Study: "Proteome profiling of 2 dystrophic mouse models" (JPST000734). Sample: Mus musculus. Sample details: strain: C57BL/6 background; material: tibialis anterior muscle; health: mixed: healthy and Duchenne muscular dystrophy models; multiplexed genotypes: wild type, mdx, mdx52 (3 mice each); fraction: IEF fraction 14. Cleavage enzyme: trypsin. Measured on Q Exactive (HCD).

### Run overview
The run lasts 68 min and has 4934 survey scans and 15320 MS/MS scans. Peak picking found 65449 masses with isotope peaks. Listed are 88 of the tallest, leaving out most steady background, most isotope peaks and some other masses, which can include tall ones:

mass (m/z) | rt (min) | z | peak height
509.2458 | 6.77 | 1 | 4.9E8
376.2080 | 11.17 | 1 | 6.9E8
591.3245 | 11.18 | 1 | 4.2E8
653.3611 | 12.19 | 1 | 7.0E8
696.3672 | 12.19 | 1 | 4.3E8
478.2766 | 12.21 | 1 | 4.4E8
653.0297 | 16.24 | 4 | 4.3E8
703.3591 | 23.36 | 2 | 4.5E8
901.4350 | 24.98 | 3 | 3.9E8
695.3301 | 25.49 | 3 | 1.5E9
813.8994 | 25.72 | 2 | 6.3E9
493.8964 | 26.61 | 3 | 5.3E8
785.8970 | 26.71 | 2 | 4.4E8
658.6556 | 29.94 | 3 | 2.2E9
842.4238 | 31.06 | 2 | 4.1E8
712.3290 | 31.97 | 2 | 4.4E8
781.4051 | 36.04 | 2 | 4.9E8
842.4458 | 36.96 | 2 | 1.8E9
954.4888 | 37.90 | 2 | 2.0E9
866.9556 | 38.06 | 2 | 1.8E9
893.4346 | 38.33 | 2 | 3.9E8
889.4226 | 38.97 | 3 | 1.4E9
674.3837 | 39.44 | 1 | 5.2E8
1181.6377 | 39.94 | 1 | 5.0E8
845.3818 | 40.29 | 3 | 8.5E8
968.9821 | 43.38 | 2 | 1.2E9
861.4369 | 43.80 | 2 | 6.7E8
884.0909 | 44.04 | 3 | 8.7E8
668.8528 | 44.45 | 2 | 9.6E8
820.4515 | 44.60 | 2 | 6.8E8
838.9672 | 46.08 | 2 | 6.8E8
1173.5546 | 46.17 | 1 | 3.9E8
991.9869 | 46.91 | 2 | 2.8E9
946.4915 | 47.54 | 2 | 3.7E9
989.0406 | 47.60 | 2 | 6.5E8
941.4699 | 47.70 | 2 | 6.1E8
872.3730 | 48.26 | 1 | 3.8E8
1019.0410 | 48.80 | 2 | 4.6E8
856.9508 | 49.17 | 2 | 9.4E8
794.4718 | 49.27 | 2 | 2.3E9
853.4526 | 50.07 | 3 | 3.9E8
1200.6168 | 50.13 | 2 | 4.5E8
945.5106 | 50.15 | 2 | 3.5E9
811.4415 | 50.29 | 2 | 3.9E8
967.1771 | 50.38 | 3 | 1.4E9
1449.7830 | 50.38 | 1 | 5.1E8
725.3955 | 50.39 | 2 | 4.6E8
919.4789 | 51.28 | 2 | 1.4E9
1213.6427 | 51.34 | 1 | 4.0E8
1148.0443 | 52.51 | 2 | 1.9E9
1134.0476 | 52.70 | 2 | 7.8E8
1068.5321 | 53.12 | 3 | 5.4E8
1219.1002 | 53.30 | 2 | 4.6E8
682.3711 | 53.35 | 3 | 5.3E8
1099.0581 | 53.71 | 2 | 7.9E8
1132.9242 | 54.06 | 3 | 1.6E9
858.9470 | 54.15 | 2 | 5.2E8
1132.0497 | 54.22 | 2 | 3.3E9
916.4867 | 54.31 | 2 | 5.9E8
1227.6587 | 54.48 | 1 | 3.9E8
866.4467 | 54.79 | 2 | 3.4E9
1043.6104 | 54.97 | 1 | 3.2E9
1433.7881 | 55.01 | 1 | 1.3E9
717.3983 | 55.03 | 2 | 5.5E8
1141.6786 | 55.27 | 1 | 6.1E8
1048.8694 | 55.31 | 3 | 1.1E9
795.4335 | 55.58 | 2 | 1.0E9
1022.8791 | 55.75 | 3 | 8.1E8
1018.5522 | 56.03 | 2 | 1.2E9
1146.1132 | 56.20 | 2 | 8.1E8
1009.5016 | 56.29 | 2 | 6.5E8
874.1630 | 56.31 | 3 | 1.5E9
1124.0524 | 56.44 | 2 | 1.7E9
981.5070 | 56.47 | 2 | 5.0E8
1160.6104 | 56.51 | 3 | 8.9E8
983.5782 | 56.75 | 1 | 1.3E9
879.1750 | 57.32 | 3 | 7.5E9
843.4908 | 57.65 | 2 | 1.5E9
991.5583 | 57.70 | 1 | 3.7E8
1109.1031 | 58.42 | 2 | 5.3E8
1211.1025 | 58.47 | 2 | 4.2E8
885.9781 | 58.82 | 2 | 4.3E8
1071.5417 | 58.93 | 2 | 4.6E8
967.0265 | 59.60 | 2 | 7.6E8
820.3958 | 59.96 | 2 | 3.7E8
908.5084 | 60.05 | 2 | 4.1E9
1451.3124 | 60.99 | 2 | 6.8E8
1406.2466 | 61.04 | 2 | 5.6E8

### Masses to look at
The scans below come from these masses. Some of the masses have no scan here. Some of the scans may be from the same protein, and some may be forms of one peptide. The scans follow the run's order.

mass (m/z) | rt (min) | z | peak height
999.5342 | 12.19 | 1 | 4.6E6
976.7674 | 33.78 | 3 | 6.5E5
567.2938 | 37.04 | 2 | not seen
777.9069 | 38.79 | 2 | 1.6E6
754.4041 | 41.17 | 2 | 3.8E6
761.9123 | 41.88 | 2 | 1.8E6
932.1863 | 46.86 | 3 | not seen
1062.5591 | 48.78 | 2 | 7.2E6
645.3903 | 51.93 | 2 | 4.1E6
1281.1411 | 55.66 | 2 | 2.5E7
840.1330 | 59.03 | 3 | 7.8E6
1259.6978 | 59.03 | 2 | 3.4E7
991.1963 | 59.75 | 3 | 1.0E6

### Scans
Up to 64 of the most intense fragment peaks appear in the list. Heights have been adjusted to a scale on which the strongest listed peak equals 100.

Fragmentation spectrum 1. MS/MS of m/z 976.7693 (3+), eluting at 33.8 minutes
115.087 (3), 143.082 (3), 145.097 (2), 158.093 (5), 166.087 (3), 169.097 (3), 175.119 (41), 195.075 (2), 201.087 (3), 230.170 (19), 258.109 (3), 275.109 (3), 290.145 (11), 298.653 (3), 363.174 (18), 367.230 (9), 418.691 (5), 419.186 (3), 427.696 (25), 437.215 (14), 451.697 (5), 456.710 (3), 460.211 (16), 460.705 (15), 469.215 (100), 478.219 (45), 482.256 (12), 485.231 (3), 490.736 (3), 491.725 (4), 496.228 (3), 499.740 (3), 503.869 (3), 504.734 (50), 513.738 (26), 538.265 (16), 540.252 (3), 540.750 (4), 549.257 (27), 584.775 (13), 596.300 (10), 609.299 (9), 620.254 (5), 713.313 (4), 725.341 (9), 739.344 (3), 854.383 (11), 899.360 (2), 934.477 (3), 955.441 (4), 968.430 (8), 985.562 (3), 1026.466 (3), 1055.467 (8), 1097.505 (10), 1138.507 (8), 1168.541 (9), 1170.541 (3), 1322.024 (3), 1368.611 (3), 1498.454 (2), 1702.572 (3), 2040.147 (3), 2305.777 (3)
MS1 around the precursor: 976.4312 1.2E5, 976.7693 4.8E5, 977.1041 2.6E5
Peak annotations: 175.119 y1, 290.145 y2, 437.215 y3, 538.265 y4, 609.299 y5, 968.430 y8, 1055.467 y9, 367.230 b1, 482.256 b2, 596.300 b3, 298.653 b3(2+), 725.341 b4, 363.174 b4(2+), 854.383 b5, 427.696 b5(2+), 955.441 b6, 478.219 b6(2+), 1026.466 b7, 513.738 b7(2+), 1097.505 b8, 549.257 b8(2+), 1168.541 b9, 584.775 b9(2+), 1368.611 b11, 158.093 y1-17, 1138.507 y10-64, 418.691 b5-18(2+), 419.186 b5-17(2+), 469.215 b6-18(2+), 504.734 b7-18(2+), 540.252 b8-18(2+), 115.087 internal AA-28, 143.082 internal AA, 201.087 internal AE, 258.109 internal AEG, 230.170 whole tag, 540.750 b8-18(2+) 13C
Rank 1: [+229.1629]-HDNEETAAAAEGSNVM[+15.9949]STEEATFDR as its M+1 isotope - high
From: Syndetin (Vps50, Q8CI71)

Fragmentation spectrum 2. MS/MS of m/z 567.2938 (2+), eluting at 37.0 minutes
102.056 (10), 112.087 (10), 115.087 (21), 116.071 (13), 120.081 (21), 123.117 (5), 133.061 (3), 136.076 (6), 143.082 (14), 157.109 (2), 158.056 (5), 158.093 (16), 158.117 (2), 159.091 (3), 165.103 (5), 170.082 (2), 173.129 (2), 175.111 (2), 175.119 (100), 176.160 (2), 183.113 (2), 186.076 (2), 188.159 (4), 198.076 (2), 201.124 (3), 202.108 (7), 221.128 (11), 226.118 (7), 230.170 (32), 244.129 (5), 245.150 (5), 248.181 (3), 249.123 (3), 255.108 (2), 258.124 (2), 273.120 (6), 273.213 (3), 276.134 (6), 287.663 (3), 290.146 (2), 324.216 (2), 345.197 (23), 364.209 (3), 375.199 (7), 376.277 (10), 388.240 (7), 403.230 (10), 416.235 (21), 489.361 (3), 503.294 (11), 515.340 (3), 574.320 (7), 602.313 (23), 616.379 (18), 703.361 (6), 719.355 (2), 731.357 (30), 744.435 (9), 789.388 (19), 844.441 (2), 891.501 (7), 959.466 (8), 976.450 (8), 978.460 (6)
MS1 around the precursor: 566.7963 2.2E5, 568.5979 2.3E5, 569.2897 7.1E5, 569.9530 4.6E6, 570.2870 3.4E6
Peak annotations: 175.119 y1, 290.146 y2, 403.230 y3, 789.388 y6, 345.197 b1, 416.235 b2, 602.313 b3, 731.357 b4, 844.441 b5, 959.466 b6, 157.109 y1-18, 158.093 y1-17, 273.120 y2-17, 258.124 y4-17(2+), 388.240 a2, 574.320 a3, 703.361 a4, 102.056 immonium E, 112.087 immonium R-17, 159.091 immonium W, 230.170 whole tag
Rank 1: [+229.1629]-DAWEIDR - high
From: Tyrosine-protein kinase Fgr (Fgr, P14234)

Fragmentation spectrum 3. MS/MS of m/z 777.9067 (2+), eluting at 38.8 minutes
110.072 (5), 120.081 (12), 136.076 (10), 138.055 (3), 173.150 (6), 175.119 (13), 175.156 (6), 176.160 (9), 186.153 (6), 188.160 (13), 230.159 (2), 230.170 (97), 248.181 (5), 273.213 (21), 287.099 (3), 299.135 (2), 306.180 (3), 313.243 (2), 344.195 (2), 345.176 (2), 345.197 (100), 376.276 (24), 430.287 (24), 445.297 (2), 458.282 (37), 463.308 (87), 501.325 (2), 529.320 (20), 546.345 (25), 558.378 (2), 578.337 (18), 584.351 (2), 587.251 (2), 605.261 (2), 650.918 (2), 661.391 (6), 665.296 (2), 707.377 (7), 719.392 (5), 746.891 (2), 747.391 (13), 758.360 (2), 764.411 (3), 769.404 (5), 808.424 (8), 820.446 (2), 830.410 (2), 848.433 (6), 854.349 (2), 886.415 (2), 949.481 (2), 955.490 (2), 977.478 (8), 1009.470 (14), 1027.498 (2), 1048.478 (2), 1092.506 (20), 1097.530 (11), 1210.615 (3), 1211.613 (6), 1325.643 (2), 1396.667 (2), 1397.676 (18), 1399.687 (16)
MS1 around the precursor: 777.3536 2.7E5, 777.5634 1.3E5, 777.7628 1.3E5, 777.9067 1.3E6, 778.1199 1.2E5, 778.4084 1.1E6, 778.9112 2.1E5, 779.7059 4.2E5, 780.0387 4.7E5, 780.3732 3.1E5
Peak annotations: 376.276 y1, 463.308 y2, 578.337 y3, 707.377 y4, 808.424 y5, 1097.530 y7, 1210.615 y8, 345.197 b1, 458.282 b2, 529.320 b3, 747.391 b4, 848.433 b5, 977.478 b6, 1092.506 b7, 445.297 y2-18, 1009.470 y6-17, 430.287 a2, 501.325 a3, 719.392 a4, 820.446 a5, 949.481 a6, 230.170 whole tag
Rank 1: [+229.1629]-DIAW[+31.9898]TEDSK[+229.1629] - fairly high
From: WD repeat-containing protein 1 (Wdr1, O88342)

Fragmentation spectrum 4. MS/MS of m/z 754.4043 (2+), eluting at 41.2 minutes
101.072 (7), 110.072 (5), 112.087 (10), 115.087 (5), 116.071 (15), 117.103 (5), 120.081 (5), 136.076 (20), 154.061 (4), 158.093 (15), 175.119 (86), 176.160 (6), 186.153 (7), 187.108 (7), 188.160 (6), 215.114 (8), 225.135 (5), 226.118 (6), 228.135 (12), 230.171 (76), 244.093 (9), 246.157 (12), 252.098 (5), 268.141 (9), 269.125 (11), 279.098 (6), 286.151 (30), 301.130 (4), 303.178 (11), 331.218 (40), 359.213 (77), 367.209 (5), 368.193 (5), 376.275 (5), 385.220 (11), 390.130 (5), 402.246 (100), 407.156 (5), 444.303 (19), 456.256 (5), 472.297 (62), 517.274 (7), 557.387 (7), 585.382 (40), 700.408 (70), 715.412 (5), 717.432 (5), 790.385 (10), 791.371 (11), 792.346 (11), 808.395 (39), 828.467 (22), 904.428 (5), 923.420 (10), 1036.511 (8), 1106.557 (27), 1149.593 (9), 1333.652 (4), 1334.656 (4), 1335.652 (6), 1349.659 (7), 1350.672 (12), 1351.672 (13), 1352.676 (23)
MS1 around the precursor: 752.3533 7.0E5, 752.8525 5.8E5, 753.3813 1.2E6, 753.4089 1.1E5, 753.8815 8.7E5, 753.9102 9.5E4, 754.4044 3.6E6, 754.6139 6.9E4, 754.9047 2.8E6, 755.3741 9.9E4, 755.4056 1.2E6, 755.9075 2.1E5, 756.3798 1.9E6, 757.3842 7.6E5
Peak annotations: 175.119 y1, 303.178 y2, 402.246 y3, 517.274 y4, 808.395 y6, 923.420 y7, 1036.511 y8, 1149.593 y9, 359.213 b1, 472.297 b2, 585.382 b3, 700.408 b4, 828.467 b5, 1106.557 b7, 158.093 y1-17, 286.151 y2-17, 385.220 y3-17, 790.385 y6-18, 791.371 y6-17, 331.218 a1, 444.303 a2, 557.387 a3, 228.135 internal VQ, 244.093 internal DQ, 279.098 internal YD, 407.156 internal DQY, 101.072 immonium Q, 112.087 immonium R-17, 136.076 immonium Y, 230.171 whole tag
Rank 1: [+229.1629]-ELIDQYDVQR - high
From: Growth/differentiation factor 8 (Mstn, O08689)

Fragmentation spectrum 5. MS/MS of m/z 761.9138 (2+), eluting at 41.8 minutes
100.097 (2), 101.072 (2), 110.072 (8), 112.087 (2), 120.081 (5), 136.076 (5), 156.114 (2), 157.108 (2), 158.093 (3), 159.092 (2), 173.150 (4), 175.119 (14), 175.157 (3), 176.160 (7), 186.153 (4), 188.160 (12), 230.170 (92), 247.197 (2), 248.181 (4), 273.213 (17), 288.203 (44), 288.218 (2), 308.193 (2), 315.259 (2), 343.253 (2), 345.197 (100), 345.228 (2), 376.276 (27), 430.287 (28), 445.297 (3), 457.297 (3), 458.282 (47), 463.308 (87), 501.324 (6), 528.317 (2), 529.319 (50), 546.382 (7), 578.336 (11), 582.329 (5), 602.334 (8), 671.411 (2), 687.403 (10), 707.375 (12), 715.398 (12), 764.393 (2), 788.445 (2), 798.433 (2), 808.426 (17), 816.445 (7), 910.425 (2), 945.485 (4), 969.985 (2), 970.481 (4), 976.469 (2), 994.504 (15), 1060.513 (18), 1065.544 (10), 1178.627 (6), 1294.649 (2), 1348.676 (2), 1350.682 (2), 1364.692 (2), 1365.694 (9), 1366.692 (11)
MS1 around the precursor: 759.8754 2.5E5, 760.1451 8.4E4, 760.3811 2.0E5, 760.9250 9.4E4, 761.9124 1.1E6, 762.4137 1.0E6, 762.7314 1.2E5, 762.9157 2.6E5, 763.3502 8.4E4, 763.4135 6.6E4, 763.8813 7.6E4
Relative to scan 3, the neutral mass is about 31.99 Da lighter. Recurring here: scan 3's b1, b2, b3, y1, y2, y3, y4 and y5. Shifted by that mass: scan 3's b4 to 715.398, b5 to 816.445, b6 to 945.485, b7 to 1060.513, y7 to 1065.544.
Peak annotations: 376.276 y1, 463.308 y2, 578.336 y3, 707.375 y4, 808.426 y5, 994.504 y6, 1065.544 y7, 1178.627 y8, 345.197 b1, 458.282 b2, 529.319 b3, 715.398 b4, 816.445 b5, 945.485 b6, 1060.513 b7, 445.297 y2-18, 798.433 b5-18, 430.287 a2, 501.324 a3, 687.403 a4, 788.445 a5, 159.092 immonium W, 230.170 whole tag
Rank 1: [+229.1629]-DIAWTEDSK[+229.1629] - high
From: WD repeat-containing protein 1 (Wdr1, O88342)

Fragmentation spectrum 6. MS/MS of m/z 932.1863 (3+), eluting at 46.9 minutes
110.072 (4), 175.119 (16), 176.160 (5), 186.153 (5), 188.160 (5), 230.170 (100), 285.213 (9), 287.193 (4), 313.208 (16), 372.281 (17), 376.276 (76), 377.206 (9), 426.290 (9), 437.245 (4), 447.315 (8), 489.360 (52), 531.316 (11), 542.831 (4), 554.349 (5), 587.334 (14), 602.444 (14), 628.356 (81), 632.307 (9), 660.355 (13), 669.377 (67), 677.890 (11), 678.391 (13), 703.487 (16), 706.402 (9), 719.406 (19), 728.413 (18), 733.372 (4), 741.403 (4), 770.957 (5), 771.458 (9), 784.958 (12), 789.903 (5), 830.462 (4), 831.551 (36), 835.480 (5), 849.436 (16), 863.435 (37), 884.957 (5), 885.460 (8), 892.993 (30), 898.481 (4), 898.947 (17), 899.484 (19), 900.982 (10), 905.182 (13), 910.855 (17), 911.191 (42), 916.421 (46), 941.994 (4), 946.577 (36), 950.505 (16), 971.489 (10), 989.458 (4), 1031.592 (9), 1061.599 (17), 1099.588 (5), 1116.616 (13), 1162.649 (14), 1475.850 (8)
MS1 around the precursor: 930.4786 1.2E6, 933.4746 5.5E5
Peak annotations: 376.276 y1, 489.360 y2, 602.444 y3, 703.487 y4, 831.551 y6, 946.577 y7, 1061.599 y8, 1162.649 y9, 1475.850 y12, 1031.592 y16(2+), 377.206 b1, 733.372 b4, 660.355 b8(2+), 426.290 b2-64, 554.349 b3-64, 669.377 b4-64, 910.855 prec-64(3+), 587.334 internal DGK[+229.1629]G, 230.170 whole tag, 911.191 prec-64(3+) 13C
Rank 1: [+229.1629]-M[+15.9949]IQDGK[+229.1629]GDVTITN[+0.9840]DGATILK[+229.1629] - high
From: T-complex protein 1 subunit delta (Cct4, P80315)

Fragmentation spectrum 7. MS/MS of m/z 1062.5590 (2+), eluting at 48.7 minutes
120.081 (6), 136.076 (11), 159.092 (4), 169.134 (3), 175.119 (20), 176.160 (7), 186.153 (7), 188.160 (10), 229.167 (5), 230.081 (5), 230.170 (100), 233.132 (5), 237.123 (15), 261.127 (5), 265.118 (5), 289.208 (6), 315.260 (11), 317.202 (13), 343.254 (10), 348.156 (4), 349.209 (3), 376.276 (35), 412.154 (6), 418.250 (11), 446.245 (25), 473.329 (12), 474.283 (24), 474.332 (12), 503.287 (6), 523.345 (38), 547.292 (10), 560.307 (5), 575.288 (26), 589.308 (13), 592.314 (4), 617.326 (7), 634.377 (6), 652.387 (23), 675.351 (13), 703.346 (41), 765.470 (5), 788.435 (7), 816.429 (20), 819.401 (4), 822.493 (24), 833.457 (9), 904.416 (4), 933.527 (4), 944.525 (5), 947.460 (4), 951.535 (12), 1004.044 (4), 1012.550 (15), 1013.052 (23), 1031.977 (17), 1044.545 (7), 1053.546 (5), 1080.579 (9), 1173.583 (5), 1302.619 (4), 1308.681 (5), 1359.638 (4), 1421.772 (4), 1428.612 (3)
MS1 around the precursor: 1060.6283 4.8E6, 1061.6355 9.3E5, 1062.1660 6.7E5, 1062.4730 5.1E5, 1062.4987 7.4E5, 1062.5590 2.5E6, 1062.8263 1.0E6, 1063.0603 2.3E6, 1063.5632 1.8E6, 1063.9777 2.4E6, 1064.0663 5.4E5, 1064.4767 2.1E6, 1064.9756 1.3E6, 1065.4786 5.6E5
Peak annotations: 376.276 y1, 523.345 y2, 652.387 y3, 765.470 y4, 822.493 y5, 951.535 y6, 1080.579 y7, 1308.681 y8, 1421.772 y9, 317.202 b1, 446.245 b2, 575.288 b3, 703.346 b4, 816.429 b5, 1044.545 b6, 1173.583 b7, 1302.619 b8, 1359.638 b9, 634.377 y3-18, 933.527 y6-18, 289.208 a1, 418.250 a2, 547.292 a3, 675.351 a4, 788.435 a5, 1053.546 prec-18(2+), 120.081 immonium F, 230.170 whole tag
Rank 1: [+229.1629]-SEEQLK[+100.0160]EEGIEFK[+229.1629] - fairly high
From: Dihydrolipoyl dehydrogenase, mitochondrial (Dld, O08749)

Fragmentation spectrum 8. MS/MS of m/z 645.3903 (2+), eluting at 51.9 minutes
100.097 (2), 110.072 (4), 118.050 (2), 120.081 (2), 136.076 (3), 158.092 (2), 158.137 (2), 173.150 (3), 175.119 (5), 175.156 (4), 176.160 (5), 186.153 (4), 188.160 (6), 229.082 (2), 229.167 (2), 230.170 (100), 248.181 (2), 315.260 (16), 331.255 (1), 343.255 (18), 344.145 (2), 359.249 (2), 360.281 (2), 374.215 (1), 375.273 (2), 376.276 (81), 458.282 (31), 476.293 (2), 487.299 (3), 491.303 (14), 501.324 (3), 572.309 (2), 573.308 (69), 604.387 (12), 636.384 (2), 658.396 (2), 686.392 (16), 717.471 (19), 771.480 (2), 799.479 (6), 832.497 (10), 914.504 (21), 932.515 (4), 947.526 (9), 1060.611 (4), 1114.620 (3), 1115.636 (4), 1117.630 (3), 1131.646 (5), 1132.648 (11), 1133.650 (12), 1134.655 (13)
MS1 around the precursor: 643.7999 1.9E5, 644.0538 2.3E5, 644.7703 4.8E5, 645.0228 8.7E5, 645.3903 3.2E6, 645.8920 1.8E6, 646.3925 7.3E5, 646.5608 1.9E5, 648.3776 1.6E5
Peak annotations: 376.276 y1, 491.303 y2, 604.387 y3, 717.471 y4, 832.497 y5, 947.526 y6, 343.255 b1, 458.282 b2, 573.308 b3, 686.392 b4, 799.479 b5, 914.504 b6, 359.249 y1-17, 315.260 a1, 658.396 a4, 771.480 a5, 636.384 prec-18(2+), 344.145 internal DDI, 230.170 whole tag
Rank 1: [+229.1629]-IDDILDK[+229.1629] - fairly high; [+229.1629]-IDDLIDK[+229.1629] - very low
Mass alone cannot separate the I and L versions.
From: Synapse-associated protein 1 (Syap1, Q9D5V6) (or a close relative)

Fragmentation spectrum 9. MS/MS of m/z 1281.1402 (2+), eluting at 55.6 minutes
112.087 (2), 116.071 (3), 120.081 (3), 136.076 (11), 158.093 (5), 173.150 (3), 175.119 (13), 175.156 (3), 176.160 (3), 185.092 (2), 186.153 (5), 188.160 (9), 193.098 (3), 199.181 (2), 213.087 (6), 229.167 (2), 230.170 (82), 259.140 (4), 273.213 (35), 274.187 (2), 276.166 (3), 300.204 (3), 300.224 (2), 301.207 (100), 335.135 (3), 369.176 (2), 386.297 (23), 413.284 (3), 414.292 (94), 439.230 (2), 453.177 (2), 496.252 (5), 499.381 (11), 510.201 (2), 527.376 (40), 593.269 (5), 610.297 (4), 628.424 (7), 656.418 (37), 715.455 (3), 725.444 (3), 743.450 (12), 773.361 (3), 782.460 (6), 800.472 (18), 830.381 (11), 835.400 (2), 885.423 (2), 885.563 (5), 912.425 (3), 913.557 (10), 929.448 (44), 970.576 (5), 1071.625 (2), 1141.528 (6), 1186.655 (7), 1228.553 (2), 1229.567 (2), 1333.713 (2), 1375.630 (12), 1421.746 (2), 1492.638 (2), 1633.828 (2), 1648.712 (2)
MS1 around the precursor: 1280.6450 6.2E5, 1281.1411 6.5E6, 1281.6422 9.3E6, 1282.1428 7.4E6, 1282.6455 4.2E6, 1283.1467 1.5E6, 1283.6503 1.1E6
Peak annotations: 175.119 y1, 276.166 y2, 439.230 y3, 496.252 y4, 610.297 y5, 773.361 y6, 830.381 y7, 929.448 y8, 1141.528 y10, 1228.553 y11, 1375.630 y12, 1648.712 y15, 301.207 b1, 414.292 b2, 527.376 b3, 656.418 b4, 743.450 b5, 800.472 b6, 913.557 b7, 970.576 b8, 1071.625 b9, 1186.655 b10, 1333.713 b11, 158.093 y1-17, 259.140 y2-17, 593.269 y5-17, 912.425 y8-17, 725.444 b5-18, 782.460 b6-18, 273.213 a1, 386.297 a2, 499.381 a3, 628.424 a4, 715.455 a5, 885.563 a7, 185.092 internal SP, 213.087 internal PD, 335.135 internal GYN, 369.176 internal PDVG, 112.087 immonium R-17, 120.081 immonium F, 136.076 immonium Y, 230.170 whole tag
Rank 1: [+229.1629]-ALIESGLGTDFSPDVGYNGYTR - high
From: Presequence protease, mitochondrial (Pitrm1, Q8K411)

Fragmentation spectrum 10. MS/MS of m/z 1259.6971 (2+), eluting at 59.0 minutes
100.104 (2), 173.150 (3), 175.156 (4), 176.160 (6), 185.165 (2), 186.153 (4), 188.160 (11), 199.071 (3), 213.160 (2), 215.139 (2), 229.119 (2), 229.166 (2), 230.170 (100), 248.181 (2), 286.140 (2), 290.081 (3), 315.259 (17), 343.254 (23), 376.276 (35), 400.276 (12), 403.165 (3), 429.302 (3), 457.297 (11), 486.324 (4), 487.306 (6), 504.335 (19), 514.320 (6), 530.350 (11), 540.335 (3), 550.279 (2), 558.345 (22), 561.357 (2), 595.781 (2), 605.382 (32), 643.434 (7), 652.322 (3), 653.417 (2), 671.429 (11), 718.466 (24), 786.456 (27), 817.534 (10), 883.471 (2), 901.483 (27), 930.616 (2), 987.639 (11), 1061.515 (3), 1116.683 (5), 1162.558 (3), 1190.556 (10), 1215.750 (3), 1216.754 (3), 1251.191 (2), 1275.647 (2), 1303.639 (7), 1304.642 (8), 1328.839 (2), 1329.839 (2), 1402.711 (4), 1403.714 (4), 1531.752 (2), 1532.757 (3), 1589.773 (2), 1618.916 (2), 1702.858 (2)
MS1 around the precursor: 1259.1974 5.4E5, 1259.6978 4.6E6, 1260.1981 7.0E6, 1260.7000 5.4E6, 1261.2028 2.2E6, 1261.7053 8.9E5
Peak annotations: 376.276 y1, 504.335 y2, 605.382 y3, 718.466 y4, 817.534 y5, 930.616 y6, 987.639 y7, 1116.683 y8, 1215.750 y9, 1328.839 y10, 343.254 b1, 400.276 b2, 457.297 b3, 558.345 b4, 671.429 b5, 786.456 b6, 901.483 b7, 1061.515 b8, 1190.556 b9, 1303.639 b10, 1402.711 b11, 1531.752 b12, 486.324 y2-18, 487.306 y2-17, 540.335 b4-18, 653.417 b5-18, 883.471 b7-18, 315.259 a1, 429.302 a3, 530.350 a4, 643.434 a5, 1162.558 a9, 1275.647 a10, 1251.191 prec-17(2+), 185.165 internal LV-28, 213.160 internal LV, 215.139 internal TI, 229.119 internal ID, 286.140 internal VEG, 290.081 internal C[+57.0215]E, 403.165 internal C[+57.0215]EL, 230.170 whole tag, 1216.754 y9 13C, 1304.642 b10 13C, 1329.839 y10 13C, 1403.714 b11 13C, 1532.757 b12 13C
Rank 1: [+229.1629]-LGGTIDDC[+57.0215]ELVEGLVLTQK[+229.1629] - high
From: T-complex protein 1 subunit delta (Cct4, P80315)

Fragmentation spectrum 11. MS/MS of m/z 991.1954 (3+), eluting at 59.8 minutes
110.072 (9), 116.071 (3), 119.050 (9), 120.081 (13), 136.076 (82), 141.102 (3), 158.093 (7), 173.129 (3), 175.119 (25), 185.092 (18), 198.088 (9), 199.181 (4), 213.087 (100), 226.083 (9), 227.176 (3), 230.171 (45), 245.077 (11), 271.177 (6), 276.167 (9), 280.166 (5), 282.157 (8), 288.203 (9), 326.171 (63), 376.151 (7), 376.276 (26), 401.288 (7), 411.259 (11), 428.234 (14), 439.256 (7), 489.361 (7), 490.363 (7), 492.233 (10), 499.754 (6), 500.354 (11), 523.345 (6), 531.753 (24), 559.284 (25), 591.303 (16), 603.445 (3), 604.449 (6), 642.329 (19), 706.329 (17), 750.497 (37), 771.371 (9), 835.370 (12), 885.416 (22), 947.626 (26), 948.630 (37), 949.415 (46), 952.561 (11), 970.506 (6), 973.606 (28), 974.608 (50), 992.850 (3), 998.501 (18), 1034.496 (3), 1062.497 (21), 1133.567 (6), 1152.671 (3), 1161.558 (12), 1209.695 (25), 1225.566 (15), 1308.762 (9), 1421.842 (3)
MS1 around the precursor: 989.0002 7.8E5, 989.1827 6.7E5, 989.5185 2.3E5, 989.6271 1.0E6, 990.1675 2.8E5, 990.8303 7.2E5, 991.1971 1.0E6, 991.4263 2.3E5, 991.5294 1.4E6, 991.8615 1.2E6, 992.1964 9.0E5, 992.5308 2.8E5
Peak annotations: 175.119 y1, 288.203 y2, 401.288 y3, 500.354 y4, 750.497 y6, 952.561 y8, 1152.671 y10, 1209.695 y11, 1308.762 y12, 1421.842 y13, 492.233 b2, 591.303 b3, 706.329 b4, 835.370 b5, 949.415 b6, 1062.497 b7, 1225.566 b8, 158.093 y1-17, 271.177 y2-17, 428.234 b2-64, 642.329 b4-64, 771.371 b5-64, 885.416 b6-64, 998.501 b7-64, 1161.558 b8-64, 326.171 internal PDL, 376.151 internal YPD, 439.256 internal PDLL, 110.072 immonium H, 136.076 immonium Y, 230.171 whole tag
Rank 1: [+229.1629]-M[+15.9949]DVDENLYPDLLVGSLSDHIVLLR - high
From: Integrin alpha-3 (Itga3, Q62470)

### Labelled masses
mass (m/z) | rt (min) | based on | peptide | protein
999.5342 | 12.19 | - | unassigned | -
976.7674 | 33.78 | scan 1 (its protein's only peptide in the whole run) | [+229.1629]-HDNEETAAAAEGSNVM[+15.9949]STEEATFDR as its M+1 isotope | Vps50 (rests on one peptide)
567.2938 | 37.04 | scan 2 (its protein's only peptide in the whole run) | [+229.1629]-DAWEIDR | Fgr (rests on one peptide)
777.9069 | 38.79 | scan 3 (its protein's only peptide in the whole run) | [+229.1629]-DIAW[+31.9898]TEDSK[+229.1629] | Wdr1 (rests on one peptide)
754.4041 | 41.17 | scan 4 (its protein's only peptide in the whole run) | [+229.1629]-ELIDQYDVQR | Mstn (rests on one peptide)
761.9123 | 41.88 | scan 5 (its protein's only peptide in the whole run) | [+229.1629]-DIAWTEDSK[+229.1629] | Wdr1 (rests on one peptide)
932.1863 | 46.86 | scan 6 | [+229.1629]-M[+15.9949]IQDGK[+229.1629]GDVTITN[+0.9840]DGATILK[+229.1629] | Cct4
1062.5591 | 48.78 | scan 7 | [+229.1629]-SEEQLK[+100.0160]EEGIEFK[+229.1629] | Dld
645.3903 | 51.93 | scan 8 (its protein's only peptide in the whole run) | [+229.1629]-IDDILDK[+229.1629] | Syap1 (or a close relative) (rests on one peptide)
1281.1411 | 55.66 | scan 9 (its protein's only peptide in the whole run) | [+229.1629]-ALIESGLGTDFSPDVGYNGYTR | Pitrm1 (rests on one peptide)
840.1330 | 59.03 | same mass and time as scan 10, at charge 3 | [+229.1629]-LGGTIDDC[+57.0215]ELVEGLVLTQK[+229.1629] | Cct4
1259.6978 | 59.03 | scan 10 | [+229.1629]-LGGTIDDC[+57.0215]ELVEGLVLTQK[+229.1629] | Cct4
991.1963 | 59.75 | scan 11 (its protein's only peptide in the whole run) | [+229.1629]-M[+15.9949]DVDENLYPDLLVGSLSDHIVLLR | Itga3 (rests on one peptide)

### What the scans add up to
- Scans 6 and 10: 2 peptides of T-complex protein 1 subunit delta (Cct4, P80315). These scans cover residues 60-79 and 214-232 of its 539 residues.